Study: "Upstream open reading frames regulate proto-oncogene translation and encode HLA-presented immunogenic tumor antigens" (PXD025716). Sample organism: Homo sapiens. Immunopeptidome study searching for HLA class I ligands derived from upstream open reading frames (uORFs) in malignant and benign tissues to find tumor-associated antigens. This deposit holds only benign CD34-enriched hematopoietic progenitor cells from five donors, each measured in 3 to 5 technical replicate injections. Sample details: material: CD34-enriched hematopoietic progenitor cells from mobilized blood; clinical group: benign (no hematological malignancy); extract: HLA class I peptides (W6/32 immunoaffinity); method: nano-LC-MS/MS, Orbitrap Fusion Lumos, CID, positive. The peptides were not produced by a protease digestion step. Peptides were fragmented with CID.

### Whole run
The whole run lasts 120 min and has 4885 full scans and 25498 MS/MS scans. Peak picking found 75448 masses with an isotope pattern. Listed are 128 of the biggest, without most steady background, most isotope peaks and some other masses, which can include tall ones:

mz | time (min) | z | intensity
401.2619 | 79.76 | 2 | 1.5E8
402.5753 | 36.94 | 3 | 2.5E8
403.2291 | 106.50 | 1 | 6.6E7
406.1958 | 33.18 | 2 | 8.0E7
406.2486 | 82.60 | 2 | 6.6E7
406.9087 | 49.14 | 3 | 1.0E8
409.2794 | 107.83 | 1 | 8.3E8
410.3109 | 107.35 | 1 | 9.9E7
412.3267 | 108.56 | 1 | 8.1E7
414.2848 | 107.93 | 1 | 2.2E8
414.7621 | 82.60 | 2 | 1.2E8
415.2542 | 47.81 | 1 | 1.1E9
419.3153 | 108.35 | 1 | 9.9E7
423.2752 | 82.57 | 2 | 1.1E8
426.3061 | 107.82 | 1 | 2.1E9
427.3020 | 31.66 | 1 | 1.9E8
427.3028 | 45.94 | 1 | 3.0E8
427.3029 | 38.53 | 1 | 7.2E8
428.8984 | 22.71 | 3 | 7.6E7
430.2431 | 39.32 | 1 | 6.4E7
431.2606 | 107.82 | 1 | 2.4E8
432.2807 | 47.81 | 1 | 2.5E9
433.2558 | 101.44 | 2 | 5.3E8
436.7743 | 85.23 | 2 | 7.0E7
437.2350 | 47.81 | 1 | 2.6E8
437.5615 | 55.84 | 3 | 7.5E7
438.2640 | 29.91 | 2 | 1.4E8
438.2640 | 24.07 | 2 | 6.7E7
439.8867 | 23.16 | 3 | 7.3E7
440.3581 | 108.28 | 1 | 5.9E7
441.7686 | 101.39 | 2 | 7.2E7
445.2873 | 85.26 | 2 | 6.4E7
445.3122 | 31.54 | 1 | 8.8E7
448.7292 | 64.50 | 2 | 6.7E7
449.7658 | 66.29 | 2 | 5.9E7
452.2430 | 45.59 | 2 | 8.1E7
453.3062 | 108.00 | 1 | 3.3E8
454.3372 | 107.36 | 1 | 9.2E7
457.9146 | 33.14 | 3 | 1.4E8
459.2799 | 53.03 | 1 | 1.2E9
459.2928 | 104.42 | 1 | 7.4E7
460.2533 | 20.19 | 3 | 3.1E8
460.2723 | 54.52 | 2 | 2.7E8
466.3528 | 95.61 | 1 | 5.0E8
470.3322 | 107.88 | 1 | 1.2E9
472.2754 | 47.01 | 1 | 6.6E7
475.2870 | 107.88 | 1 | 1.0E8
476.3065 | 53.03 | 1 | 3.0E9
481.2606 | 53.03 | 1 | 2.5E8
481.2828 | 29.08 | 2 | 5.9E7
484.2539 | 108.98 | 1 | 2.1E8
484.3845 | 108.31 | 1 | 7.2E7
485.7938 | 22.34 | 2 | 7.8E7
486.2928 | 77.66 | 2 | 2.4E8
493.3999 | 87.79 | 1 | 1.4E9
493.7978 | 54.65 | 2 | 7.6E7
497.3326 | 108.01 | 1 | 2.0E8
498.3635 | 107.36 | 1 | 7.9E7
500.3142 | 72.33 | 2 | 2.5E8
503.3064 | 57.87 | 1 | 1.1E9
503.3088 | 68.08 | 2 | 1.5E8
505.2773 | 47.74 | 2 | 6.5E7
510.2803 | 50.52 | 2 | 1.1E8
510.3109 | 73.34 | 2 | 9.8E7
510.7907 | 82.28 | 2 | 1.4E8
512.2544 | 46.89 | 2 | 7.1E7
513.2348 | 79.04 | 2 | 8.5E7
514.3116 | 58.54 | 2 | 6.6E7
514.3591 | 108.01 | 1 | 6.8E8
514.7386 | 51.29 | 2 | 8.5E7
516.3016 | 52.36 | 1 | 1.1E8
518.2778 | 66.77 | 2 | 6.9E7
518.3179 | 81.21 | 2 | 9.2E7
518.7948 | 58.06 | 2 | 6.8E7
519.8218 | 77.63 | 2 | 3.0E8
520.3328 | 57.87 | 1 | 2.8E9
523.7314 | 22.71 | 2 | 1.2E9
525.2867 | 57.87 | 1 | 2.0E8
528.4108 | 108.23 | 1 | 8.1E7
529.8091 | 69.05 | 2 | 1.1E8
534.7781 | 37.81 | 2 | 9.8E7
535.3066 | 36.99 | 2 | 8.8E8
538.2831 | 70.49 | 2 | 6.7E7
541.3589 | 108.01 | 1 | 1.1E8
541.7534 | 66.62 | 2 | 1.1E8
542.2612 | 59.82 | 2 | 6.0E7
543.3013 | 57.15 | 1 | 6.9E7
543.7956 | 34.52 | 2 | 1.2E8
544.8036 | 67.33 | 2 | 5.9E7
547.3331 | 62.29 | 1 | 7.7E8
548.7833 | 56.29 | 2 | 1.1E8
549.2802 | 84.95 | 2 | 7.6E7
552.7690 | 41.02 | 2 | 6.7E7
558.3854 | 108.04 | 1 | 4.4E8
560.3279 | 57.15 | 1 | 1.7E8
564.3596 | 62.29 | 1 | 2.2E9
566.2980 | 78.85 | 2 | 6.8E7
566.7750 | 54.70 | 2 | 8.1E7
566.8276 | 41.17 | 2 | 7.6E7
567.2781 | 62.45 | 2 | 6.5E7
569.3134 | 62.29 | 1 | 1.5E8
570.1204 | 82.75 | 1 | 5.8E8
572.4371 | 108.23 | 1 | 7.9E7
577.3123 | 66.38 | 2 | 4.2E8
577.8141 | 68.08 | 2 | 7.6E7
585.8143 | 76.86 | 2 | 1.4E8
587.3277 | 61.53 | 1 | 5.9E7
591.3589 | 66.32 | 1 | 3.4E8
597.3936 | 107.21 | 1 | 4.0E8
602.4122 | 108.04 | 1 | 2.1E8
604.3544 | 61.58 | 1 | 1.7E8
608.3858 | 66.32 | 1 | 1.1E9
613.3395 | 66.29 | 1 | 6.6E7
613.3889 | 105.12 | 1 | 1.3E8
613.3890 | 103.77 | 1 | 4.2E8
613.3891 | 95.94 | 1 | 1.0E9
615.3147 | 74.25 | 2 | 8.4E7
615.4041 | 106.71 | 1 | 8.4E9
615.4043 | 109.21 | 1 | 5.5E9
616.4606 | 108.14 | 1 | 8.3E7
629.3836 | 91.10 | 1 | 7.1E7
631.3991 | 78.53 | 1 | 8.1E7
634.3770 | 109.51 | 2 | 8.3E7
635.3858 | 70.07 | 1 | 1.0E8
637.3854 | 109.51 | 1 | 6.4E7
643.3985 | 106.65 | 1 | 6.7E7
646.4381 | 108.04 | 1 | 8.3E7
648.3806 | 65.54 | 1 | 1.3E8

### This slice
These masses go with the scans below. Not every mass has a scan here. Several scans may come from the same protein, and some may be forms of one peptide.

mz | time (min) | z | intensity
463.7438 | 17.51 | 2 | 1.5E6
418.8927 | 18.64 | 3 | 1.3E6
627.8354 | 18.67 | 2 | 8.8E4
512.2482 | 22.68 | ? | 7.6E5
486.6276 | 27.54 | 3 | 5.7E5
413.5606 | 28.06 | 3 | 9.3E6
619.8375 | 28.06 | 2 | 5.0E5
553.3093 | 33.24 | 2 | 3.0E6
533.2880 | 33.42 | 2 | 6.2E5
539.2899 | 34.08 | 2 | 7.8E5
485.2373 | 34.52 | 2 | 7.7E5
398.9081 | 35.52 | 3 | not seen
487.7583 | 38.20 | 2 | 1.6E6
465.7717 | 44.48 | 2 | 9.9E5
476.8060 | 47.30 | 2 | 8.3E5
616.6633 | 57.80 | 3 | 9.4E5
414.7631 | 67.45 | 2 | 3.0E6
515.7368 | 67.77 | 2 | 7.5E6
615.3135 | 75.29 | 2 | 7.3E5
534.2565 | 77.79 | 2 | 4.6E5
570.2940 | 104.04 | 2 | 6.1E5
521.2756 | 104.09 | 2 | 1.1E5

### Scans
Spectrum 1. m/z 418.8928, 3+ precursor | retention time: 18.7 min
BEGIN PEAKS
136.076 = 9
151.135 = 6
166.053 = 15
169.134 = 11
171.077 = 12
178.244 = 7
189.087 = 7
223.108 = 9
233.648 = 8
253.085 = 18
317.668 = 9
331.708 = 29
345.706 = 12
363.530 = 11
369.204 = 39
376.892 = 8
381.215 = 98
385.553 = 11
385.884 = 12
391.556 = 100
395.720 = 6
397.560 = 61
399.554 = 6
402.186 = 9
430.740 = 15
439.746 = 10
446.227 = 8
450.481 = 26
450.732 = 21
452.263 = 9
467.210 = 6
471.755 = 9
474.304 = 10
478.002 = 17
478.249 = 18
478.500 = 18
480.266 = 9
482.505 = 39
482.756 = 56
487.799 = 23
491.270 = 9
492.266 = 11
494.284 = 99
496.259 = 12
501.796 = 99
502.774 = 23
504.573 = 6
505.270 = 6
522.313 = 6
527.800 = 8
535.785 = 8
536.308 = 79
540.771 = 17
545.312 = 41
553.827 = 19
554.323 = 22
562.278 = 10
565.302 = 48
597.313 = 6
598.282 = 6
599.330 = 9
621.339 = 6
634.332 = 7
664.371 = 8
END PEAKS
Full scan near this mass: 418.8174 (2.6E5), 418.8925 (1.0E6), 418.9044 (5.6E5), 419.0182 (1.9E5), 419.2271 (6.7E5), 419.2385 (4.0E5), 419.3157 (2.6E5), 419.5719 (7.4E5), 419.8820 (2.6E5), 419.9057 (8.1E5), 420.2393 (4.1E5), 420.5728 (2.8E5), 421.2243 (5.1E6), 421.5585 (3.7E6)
Peaks accounted for: 166.053 = y1, 253.085 = y2, 621.339 = y5, 634.332 = b5, 317.668 = b5++, 395.720 = b6++, 452.263 = b7++, 501.796 = b8++, 545.312 = b9++, 189.087 = y2-CH4SO, 536.308 = b9-H2O++, 397.560 = parent-CH4SO+++
Top hit: SRFKDRIVSM[Oxidation] - 99%

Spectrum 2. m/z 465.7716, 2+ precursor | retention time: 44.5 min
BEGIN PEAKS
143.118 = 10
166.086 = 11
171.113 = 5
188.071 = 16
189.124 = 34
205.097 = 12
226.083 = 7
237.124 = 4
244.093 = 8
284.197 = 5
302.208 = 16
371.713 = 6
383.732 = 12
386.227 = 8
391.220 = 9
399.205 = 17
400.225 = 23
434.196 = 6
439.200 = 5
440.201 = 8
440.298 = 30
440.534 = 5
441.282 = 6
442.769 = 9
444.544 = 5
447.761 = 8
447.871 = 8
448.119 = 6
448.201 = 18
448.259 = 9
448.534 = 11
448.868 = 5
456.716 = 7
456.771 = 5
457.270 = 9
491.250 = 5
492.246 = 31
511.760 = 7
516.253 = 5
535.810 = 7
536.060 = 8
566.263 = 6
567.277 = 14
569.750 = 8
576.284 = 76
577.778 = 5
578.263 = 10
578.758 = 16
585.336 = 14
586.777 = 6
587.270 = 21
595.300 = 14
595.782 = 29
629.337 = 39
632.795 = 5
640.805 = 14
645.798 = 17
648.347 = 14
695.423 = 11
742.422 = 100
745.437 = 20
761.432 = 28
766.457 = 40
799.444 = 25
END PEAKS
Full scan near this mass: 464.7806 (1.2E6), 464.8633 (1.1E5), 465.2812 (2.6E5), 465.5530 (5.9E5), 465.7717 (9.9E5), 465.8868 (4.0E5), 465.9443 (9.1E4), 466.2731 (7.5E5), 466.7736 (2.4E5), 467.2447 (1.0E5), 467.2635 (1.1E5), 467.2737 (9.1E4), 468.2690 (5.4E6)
Peaks accounted for: 189.124 = y2, 302.208 = y3, 516.253 = b5, 629.337 = b6, 742.422 = b7, 371.713 = b7++, 799.444 = b8, 400.225 = b8++, 391.220 = b8-H2O++, 456.771 = parent-H2O++
Top hit: ARNSSLLGL - 95%
Probable co-eluting peptide: GIIRPGTAF [z=2] - 166.086 = y1, 171.113 = b2, 237.124 = y2, 284.197 = b3, 440.298 = b4, 492.246 = y5, 648.347 = y6, 695.423 = b7, 761.432 = y7, 766.457 = b8

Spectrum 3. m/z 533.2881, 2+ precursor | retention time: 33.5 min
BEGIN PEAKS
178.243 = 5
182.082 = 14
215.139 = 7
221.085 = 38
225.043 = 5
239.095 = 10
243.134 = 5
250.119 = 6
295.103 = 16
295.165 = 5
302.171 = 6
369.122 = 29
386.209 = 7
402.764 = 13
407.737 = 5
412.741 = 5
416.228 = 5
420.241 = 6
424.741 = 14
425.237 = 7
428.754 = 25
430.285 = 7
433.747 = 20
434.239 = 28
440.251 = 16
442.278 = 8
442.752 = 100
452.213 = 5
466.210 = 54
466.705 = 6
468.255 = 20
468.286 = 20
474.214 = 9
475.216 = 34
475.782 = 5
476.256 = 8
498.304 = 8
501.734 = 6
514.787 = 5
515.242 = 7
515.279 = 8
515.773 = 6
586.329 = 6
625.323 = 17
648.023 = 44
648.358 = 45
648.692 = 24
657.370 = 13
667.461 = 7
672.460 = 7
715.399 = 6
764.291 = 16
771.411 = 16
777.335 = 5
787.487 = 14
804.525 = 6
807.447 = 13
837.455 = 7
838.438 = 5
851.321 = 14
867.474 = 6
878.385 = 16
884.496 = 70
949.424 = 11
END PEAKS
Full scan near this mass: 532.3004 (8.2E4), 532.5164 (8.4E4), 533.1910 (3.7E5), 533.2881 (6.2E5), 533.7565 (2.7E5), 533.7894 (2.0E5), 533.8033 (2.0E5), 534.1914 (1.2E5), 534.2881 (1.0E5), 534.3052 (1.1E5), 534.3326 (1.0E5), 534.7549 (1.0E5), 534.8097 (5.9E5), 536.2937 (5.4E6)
Peaks accounted for: 182.082 = y1, 295.165 = y2, 838.438 = y7, 442.278 = b4, 657.370 = b6, 771.411 = b7, 386.209 = b7++, 884.496 = b8, 442.752 = b8++, 867.474 = b8-NH3, 433.747 = b8-H2O++, 434.239 = b8-NH3++, 302.171 = internal LTS
Top hit: ARLTSQNLY - 99%

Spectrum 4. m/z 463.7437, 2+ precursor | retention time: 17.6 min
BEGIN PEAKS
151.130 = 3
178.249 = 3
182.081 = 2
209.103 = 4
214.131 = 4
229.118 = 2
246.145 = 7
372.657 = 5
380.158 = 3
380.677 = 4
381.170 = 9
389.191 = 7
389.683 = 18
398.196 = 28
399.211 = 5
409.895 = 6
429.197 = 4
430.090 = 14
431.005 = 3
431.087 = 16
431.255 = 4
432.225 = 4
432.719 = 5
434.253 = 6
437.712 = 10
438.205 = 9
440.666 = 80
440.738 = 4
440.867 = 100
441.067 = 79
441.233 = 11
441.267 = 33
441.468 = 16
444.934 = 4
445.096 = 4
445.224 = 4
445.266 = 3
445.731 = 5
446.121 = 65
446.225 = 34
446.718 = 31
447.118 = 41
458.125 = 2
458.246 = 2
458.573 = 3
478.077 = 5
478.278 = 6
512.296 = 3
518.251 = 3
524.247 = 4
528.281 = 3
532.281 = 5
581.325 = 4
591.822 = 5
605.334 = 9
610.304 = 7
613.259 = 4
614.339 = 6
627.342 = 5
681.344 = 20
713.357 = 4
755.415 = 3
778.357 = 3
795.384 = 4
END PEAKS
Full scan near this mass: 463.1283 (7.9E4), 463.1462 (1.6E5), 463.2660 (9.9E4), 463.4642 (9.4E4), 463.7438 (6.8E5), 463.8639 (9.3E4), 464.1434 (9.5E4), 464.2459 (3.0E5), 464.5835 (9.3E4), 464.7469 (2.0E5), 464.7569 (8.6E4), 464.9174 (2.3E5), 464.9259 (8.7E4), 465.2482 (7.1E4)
Peaks accounted for: 246.145 = y2, 528.281 = y5, 713.357 = y7, 214.131 = b2, 399.211 = b4, 610.304 = b6, 681.344 = b7, 795.384 = b8, 398.196 = b8++, 229.118 = y2-NH3, 778.357 = b8-NH3, 389.191 = b8-H2O++, 389.683 = b8-NH3++
Top hit: GRQGPNANL - 90%

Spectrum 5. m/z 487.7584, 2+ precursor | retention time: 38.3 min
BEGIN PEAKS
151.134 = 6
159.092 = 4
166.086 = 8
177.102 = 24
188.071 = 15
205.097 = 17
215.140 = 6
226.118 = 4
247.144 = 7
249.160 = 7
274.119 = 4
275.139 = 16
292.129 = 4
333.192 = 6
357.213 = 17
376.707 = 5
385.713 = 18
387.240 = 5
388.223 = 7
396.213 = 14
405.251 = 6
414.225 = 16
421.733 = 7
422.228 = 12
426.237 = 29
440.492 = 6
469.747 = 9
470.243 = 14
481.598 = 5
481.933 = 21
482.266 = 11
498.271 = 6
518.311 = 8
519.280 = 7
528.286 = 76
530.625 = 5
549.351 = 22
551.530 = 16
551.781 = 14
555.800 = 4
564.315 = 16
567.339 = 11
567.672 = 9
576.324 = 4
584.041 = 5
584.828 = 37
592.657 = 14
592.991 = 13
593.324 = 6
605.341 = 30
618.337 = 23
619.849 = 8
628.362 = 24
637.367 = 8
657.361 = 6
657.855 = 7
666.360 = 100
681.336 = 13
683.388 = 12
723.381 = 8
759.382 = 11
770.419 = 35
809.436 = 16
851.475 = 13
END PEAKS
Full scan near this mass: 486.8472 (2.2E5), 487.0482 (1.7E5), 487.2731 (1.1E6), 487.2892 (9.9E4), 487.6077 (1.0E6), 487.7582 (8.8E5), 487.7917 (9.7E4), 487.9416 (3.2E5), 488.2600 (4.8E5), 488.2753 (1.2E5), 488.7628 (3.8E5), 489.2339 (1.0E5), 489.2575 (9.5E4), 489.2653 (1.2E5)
Peaks accounted for: 166.086 = y1, 498.271 = y4, 683.388 = y6, 770.419 = y7, 385.713 = y7++, 205.097 = b2, 292.129 = b3, 681.336 = b7, 809.436 = b8, 666.360 = y6-NH3, 376.707 = y7-H2O++, 274.119 = b3-H2O, 396.213 = b8-H2O++, 177.102 = a2, 333.192 = internal KGF
Top hit: GFSGKGFKF - 99%

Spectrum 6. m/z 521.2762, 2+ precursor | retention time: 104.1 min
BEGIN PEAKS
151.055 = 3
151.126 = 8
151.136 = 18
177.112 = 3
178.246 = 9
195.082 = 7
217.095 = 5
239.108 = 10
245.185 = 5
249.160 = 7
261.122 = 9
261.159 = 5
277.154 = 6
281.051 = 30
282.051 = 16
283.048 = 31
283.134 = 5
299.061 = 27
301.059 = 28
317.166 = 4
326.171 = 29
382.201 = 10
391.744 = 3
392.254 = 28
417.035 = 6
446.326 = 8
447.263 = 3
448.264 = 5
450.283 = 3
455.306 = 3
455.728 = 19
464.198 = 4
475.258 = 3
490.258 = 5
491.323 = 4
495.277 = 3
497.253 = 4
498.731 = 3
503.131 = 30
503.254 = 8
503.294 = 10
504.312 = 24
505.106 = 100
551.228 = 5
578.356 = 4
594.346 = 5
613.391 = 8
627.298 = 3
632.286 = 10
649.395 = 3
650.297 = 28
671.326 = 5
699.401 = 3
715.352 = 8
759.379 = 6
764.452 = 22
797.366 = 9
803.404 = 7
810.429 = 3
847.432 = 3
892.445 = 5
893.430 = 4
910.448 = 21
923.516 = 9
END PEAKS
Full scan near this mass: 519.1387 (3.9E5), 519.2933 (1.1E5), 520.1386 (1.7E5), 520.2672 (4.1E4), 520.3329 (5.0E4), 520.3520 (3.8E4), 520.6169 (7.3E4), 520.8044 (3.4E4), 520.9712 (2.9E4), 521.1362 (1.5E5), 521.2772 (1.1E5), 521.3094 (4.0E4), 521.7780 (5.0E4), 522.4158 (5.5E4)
Peaks accounted for: 245.185 = y2, 392.254 = y3, 491.323 = y4, 578.356 = y5, 649.395 = y6, 464.198 = b4, 551.228 = b5, 650.297 = b6, 797.366 = b7, 910.448 = b8, 632.286 = b6-H2O, 892.445 = b8-H2O, 893.430 = b8-NH3
Top hit: NMFASVFLL - 99%

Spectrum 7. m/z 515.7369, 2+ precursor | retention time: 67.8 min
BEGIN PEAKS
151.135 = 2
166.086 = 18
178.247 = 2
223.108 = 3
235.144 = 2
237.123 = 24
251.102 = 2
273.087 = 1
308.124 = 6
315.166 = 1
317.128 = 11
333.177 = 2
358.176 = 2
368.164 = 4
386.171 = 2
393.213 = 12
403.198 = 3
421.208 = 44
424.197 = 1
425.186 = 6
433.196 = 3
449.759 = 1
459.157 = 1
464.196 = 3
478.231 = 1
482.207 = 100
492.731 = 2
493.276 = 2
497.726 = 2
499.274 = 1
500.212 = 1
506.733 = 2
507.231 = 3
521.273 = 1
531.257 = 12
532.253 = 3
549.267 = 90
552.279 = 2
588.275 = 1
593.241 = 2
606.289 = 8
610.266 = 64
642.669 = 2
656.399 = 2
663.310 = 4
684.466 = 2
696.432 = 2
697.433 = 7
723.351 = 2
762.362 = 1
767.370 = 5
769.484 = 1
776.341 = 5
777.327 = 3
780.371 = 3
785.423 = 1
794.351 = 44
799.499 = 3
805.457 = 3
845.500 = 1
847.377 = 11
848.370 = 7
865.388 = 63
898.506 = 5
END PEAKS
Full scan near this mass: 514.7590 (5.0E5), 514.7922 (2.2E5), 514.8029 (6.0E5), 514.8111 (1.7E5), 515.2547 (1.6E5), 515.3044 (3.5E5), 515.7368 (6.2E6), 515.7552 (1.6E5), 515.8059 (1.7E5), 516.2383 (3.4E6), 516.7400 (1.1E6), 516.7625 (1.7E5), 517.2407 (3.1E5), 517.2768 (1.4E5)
Peaks accounted for: 166.086 = y1, 237.123 = y2, 368.164 = y3, 425.186 = y4, 482.207 = y5, 610.266 = y6, 723.351 = y7, 780.371 = y8, 251.102 = b2, 308.124 = b3, 421.208 = b4, 549.267 = b5, 606.289 = b6, 663.310 = b7, 794.351 = b8, 865.388 = b9, 593.241 = y6-NH3, 403.198 = b4-H2O, 531.257 = b5-H2O, 588.275 = b6-H2O, 776.341 = b8-H2O, 777.327 = b8-NH3, 847.377 = b9-H2O, 223.108 = a2, 393.213 = a4, 521.273 = a5, 506.733 = parent-H2O++, 317.128 = internal GGMA
Top hit: SYGLQGGMAF - 99%

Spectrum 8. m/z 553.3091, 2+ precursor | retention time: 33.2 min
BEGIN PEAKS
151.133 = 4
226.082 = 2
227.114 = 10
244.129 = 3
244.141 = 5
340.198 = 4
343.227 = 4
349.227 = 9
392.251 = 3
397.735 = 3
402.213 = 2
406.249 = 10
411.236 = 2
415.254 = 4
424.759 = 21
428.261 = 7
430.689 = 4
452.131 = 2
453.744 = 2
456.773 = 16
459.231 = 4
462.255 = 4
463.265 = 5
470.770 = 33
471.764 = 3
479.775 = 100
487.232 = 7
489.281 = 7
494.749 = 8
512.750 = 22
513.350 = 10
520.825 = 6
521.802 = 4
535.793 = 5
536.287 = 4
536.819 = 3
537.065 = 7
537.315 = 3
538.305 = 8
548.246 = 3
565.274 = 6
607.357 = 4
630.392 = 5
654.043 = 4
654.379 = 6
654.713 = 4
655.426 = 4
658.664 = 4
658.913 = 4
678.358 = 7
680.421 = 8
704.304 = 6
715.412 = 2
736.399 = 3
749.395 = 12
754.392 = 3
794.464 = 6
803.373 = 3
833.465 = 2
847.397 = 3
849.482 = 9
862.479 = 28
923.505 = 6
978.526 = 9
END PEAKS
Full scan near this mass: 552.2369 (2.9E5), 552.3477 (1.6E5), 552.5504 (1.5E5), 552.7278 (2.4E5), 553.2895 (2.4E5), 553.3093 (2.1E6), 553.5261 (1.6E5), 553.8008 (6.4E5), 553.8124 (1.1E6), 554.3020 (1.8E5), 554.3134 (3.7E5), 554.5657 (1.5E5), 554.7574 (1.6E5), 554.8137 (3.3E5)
Peaks accounted for: 565.274 = y4, 678.358 = y5, 749.395 = y6, 862.479 = y7, 244.141 = b2, 428.261 = b4, 349.227 = b6++, 406.249 = b7++, 470.770 = b8++, 548.246 = y4-NH3, 227.114 = b2-NH3, 340.198 = b3-NH3, 411.236 = b4-NH3, 680.421 = b6-NH3, 794.464 = b7-NH3, 397.735 = b7-NH3++, 923.505 = b8-NH3, 462.255 = b8-NH3++
Top hit: SRLAIRNEF - 99%
Probable co-eluting peptide: KEIESRVVF [z=2] - 607.357 = y5, 736.399 = y6, 849.482 = y7, 978.526 = y8

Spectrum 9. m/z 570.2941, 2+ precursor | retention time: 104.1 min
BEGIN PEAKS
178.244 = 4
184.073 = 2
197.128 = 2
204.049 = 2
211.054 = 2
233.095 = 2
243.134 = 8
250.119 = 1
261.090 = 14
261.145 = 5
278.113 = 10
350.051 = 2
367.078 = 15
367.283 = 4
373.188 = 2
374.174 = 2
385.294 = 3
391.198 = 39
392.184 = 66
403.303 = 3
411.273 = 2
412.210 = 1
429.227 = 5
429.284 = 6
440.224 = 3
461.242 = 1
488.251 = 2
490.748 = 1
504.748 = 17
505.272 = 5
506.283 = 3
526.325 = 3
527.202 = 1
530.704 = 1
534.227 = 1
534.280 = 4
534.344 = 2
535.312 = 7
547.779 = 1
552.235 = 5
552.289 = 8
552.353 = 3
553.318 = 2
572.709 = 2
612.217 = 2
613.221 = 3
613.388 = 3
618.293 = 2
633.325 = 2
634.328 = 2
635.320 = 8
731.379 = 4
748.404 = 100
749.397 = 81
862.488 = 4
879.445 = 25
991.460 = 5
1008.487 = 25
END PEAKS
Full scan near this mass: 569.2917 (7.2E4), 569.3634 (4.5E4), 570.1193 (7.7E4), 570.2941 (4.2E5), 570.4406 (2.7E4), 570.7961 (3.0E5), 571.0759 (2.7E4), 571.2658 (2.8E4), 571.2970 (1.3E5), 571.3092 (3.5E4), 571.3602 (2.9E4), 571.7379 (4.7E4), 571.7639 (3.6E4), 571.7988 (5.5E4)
Peaks accounted for: 261.145 = y2, 392.184 = y3, 505.272 = y4, 749.397 = y6, 278.113 = b2, 391.198 = b3, 488.251 = b4, 635.320 = b5, 748.404 = b6, 879.445 = b7, 1008.487 = b8, 243.134 = y2-H2O, 634.328 = y5-H2O, 261.090 = b2-NH3, 373.188 = b3-H2O, 374.174 = b3-NH3, 618.293 = b5-NH3, 731.379 = b6-NH3, 991.460 = b8-NH3, 250.119 = a2
Top hit: NYLPFIMEL - 99%

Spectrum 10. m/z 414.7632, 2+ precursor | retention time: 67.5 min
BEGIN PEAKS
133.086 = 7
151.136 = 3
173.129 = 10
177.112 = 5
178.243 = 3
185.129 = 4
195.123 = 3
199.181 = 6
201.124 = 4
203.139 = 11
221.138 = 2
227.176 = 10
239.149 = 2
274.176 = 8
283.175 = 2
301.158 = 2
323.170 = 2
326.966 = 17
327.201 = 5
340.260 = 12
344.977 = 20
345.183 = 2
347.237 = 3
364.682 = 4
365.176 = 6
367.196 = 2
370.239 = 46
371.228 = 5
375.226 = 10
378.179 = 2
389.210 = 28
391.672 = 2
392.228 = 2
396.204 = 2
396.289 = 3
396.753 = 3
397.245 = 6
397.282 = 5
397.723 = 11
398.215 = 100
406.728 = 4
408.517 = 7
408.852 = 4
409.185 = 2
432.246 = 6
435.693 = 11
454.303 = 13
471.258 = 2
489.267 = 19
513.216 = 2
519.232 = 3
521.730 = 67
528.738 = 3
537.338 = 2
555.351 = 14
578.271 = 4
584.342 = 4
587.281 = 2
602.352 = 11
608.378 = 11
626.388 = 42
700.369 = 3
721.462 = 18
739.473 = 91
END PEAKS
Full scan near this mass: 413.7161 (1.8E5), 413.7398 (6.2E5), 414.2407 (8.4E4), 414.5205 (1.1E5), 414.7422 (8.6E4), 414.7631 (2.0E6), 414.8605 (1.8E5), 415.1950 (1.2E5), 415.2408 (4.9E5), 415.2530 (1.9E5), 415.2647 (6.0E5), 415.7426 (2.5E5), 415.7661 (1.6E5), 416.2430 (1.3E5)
Peaks accounted for: 203.139 = y2, 274.176 = y3, 375.226 = y4, 432.246 = y5, 489.267 = y6, 602.352 = y7, 227.176 = b2, 340.260 = b3, 397.282 = b4, 454.303 = b5, 555.351 = b6, 626.388 = b7, 739.473 = b8, 185.129 = y2-H2O, 471.258 = y6-H2O, 584.342 = y7-H2O, 537.338 = b6-H2O, 608.378 = b7-H2O, 721.462 = b8-H2O, 199.181 = a2
Top hit: LLLGGTALA - 99%

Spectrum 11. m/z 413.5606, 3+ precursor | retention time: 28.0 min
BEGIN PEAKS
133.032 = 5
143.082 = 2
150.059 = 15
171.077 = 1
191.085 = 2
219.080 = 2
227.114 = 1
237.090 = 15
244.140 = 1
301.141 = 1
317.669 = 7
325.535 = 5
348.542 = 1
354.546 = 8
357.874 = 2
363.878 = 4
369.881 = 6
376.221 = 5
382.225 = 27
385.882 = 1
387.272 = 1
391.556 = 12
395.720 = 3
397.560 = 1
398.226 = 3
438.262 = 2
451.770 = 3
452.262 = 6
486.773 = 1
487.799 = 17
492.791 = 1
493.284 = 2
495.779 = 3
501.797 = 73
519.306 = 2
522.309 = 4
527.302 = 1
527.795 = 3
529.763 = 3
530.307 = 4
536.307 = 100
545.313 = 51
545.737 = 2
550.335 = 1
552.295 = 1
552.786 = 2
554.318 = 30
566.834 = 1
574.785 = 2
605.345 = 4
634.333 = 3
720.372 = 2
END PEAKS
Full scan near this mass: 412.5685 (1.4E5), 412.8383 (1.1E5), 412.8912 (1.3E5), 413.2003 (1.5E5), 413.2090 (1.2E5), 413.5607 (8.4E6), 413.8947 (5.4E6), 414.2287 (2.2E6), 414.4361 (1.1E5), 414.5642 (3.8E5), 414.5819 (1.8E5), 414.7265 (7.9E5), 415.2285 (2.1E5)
Relative to scan 1, the neutral mass is about 16.00 Da lighter. Recurring here: scan 1's b5, b5++, b6++, b7++, b8++ and b9++. Shifted by that mass: scan 1's y1 to 150.059, y2 to 237.090, y5 to 605.345.
Peaks accounted for: 150.059 = y1, 237.090 = y2, 605.345 = y5, 720.372 = y6, 244.140 = b2, 519.306 = b4, 634.333 = b5, 317.669 = b5++, 395.720 = b6++, 452.262 = b7++, 501.797 = b8++, 545.313 = b9++, 219.080 = y2-H2O, 227.114 = b2-NH3, 492.791 = b8-H2O++, 493.284 = b8-NH3++, 536.307 = b9-H2O++
Top hit: SRFKDRIVSM - 99%

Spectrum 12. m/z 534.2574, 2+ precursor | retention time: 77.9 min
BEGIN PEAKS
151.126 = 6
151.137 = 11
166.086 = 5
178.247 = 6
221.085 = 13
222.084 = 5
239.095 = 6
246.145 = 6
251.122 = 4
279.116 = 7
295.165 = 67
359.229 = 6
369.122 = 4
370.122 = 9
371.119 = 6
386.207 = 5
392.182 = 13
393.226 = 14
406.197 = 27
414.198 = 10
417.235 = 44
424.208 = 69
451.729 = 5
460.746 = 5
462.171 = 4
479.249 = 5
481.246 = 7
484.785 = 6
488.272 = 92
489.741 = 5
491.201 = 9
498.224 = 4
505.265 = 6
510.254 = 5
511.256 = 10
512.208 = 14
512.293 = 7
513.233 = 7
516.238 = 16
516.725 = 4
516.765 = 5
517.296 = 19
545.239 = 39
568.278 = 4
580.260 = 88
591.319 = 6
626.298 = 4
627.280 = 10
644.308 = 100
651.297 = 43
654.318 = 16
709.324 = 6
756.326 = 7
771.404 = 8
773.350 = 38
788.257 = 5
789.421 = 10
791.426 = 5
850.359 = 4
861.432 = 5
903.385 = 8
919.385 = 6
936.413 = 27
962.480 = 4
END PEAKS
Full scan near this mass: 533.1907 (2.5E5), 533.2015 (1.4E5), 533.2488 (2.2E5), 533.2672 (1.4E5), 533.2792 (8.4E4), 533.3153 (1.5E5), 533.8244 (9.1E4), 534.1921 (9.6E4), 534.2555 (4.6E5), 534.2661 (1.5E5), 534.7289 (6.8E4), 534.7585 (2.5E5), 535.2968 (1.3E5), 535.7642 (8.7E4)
Peaks accounted for: 295.165 = y2, 424.208 = y3, 654.318 = y5, 414.198 = b4, 545.239 = b5, 644.308 = b6, 773.350 = b7, 936.413 = b8, 406.197 = y3-H2O, 505.265 = y4-H2O, 626.298 = b6-H2O, 627.280 = b6-NH3, 756.326 = b7-NH3, 919.385 = b8-NH3, 386.207 = a4, 392.182 = internal VEY
Top hit: GLNEMVEYI - 99%

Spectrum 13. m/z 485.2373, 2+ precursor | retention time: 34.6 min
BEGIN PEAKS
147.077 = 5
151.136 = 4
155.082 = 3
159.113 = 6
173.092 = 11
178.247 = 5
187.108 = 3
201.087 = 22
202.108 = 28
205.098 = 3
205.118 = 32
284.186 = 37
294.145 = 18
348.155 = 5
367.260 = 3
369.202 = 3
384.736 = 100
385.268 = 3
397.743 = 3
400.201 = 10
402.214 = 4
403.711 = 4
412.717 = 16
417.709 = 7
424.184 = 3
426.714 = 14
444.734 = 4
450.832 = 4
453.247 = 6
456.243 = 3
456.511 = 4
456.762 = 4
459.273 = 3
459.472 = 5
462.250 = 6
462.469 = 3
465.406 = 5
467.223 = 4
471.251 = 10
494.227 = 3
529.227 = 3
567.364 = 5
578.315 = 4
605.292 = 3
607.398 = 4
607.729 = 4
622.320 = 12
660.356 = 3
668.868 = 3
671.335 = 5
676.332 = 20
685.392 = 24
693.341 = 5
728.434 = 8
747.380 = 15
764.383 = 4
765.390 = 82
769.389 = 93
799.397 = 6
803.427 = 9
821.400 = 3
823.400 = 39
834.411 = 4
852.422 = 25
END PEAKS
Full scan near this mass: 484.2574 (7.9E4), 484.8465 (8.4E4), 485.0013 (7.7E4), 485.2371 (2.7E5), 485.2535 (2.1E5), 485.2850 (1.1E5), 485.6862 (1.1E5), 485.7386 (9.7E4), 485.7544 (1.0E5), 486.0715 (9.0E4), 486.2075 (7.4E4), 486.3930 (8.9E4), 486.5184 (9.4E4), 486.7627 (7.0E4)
Peaks accounted for: 147.077 = y1, 294.145 = y2, 494.227 = y4, 622.320 = y5, 769.389 = y6, 201.087 = b2, 348.155 = b3, 605.292 = b5, 676.332 = b6, 823.400 = b7, 173.092 = a2
Top hit: AEFKEAFQ - 99%
Probable co-eluting peptide: GLQEHSISV [z=2] - 205.118 = y2, 671.335 = y6, 765.390 = b7, 799.397 = y7, 852.422 = b8

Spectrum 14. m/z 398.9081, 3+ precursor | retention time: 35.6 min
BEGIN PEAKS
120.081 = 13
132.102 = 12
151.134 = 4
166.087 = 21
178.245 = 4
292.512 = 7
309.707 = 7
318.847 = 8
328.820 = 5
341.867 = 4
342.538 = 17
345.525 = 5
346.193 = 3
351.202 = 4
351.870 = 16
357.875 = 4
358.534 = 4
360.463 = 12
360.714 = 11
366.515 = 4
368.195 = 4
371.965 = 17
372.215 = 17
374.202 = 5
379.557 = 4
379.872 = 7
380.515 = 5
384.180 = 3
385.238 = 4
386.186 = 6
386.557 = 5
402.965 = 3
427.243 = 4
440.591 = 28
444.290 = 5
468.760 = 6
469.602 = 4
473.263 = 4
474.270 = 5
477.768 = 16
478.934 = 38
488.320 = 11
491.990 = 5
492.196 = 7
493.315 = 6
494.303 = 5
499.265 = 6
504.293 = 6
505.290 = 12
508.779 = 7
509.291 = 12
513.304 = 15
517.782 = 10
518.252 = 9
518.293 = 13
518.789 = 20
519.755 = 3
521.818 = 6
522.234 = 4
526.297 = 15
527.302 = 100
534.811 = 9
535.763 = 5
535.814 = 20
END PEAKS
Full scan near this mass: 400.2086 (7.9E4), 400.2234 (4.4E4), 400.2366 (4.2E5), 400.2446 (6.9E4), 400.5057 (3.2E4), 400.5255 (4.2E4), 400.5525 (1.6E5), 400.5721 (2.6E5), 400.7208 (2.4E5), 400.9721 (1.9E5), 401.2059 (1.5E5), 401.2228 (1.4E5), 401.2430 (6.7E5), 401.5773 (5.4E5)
Peaks accounted for: no assignments
Top hit: unassigned

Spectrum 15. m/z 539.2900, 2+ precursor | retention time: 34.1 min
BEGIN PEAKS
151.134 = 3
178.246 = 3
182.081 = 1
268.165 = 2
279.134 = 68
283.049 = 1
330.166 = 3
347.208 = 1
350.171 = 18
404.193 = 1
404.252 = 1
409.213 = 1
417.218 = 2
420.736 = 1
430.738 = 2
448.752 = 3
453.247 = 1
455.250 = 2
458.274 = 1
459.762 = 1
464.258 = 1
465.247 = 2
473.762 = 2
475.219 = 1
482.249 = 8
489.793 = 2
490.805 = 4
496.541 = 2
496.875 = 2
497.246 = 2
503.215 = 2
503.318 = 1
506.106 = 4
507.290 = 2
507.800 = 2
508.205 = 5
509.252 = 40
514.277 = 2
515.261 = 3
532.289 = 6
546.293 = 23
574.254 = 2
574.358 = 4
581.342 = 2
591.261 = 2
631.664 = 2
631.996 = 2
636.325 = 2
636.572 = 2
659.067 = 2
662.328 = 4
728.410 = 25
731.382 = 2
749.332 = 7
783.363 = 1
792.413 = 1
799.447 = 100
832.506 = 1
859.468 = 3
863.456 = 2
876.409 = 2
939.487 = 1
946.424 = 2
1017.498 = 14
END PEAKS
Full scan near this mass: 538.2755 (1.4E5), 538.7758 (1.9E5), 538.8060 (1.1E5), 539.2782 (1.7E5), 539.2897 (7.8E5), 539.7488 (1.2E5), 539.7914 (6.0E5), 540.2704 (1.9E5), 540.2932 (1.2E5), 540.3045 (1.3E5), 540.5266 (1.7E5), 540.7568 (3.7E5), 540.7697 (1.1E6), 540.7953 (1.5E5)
Peaks accounted for: 182.081 = y1, 279.134 = y2, 350.171 = y3, 546.293 = y5, 859.468 = y8, 347.208 = b3, 532.289 = b5, 728.410 = b7, 799.447 = b8, 448.752 = b9++, 514.277 = b5-H2O, 515.261 = b5-NH3, 268.165 = internal PVA
Top hit: FAKGQPVAPY - 99%

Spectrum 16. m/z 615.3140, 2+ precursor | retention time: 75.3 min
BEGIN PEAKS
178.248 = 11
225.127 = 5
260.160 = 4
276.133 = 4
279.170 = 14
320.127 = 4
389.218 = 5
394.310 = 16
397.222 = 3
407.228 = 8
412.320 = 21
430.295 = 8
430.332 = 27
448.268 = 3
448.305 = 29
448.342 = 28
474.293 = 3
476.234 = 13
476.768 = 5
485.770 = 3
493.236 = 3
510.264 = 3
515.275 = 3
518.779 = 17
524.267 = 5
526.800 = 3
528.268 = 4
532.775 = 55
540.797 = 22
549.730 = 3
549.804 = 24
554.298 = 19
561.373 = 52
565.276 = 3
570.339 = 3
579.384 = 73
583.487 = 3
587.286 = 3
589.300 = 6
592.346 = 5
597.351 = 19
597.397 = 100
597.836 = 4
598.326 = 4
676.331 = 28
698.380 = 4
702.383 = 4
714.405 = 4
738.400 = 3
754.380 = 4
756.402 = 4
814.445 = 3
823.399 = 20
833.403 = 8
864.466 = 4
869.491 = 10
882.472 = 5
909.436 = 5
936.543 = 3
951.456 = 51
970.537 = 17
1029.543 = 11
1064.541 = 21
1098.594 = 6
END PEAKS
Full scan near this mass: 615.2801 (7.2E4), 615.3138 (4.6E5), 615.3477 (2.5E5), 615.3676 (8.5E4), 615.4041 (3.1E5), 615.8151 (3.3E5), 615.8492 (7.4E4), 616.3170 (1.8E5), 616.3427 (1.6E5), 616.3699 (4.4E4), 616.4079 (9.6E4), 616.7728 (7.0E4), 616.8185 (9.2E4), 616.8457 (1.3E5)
Compared with scan 13, this peptide measures about 260.15 Da heavier. Recurring here: scan 13's b6 and b7. Moved by the same mass: that scan's y1 to 407.228 (y3 here), y2 to 554.298 (y4 here), y4 to 754.380 (y6 here), y5 to 882.472 (y7 here), y6 to 1029.543 (y8 here).
Peaks accounted for: 279.170 = y2, 407.228 = y3, 554.298 = y4, 754.380 = y6, 882.472 = y7, 1029.543 = y8, 515.275 = y8++, 676.331 = b6, 823.399 = b7, 951.456 = b8, 476.234 = b8++, 1064.541 = b9, 532.775 = b9++, 389.218 = y3-H2O, 864.466 = y7-H2O, 587.286 = b5-H2O, 524.267 = b9-NH3++
Top hit: AEFKEAFQLF - 99%

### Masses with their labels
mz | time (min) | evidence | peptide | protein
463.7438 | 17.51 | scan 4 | GRQGPNANL | STAG2
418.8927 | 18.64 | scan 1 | SRFKDRIVSM[Oxidation] | STAG2
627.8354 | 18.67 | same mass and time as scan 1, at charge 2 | SRFKDRIVSM[Oxidation] | STAG2
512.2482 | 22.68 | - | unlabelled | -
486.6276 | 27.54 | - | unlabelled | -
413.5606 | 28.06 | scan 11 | SRFKDRIVSM | STAG2
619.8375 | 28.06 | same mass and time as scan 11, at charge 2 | SRFKDRIVSM | STAG2
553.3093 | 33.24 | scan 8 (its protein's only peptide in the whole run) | SRLAIRNEF | ARMC6 (rests on one peptide)
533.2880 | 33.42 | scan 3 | ARLTSQNLY | C3AR1
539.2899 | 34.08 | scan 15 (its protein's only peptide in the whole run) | FAKGQPVAPY | HEXIM1 (or a close relative) (rests on one peptide)
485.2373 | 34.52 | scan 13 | AEFKEAFQ | MYL6
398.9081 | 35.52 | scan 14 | unlabelled | -
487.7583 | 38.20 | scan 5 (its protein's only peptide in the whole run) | GFSGKGFKF | DDX46 (rests on one peptide)
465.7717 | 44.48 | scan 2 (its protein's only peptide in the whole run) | ARNSSLLGL | PTGIR (rests on one peptide)
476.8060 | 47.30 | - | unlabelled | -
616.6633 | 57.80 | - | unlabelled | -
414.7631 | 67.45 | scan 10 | LLLGGTALA | ELANE
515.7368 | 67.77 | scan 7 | SYGLQGGMAF | ATL3
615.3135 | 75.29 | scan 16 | AEFKEAFQLF | MYL6
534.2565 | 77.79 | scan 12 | GLNEMVEYI | PPP2R5D
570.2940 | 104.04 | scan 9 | NYLPFIMEL | UCHL5
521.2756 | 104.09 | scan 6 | NMFASVFLL | C3AR1

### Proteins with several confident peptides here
- Scans 1, 4 and 11: 2 peptides of Cohesin subunit SA-2 (STAG2, Q8N3U4). These scans cover residues 369-378 and 452-460 of its 1231 residues.
- Scans 3 and 6: 2 peptides of C3a anaphylatoxin chemotactic receptor (C3AR1, Q16581). These scans cover residues 105-113 and 247-255 of its 482 residues.
- Scans 13 and 16: 2 peptides of Myosin light polypeptide 6 (MYL6, P60660). These scans cover residues 10-19 of its 151 residues.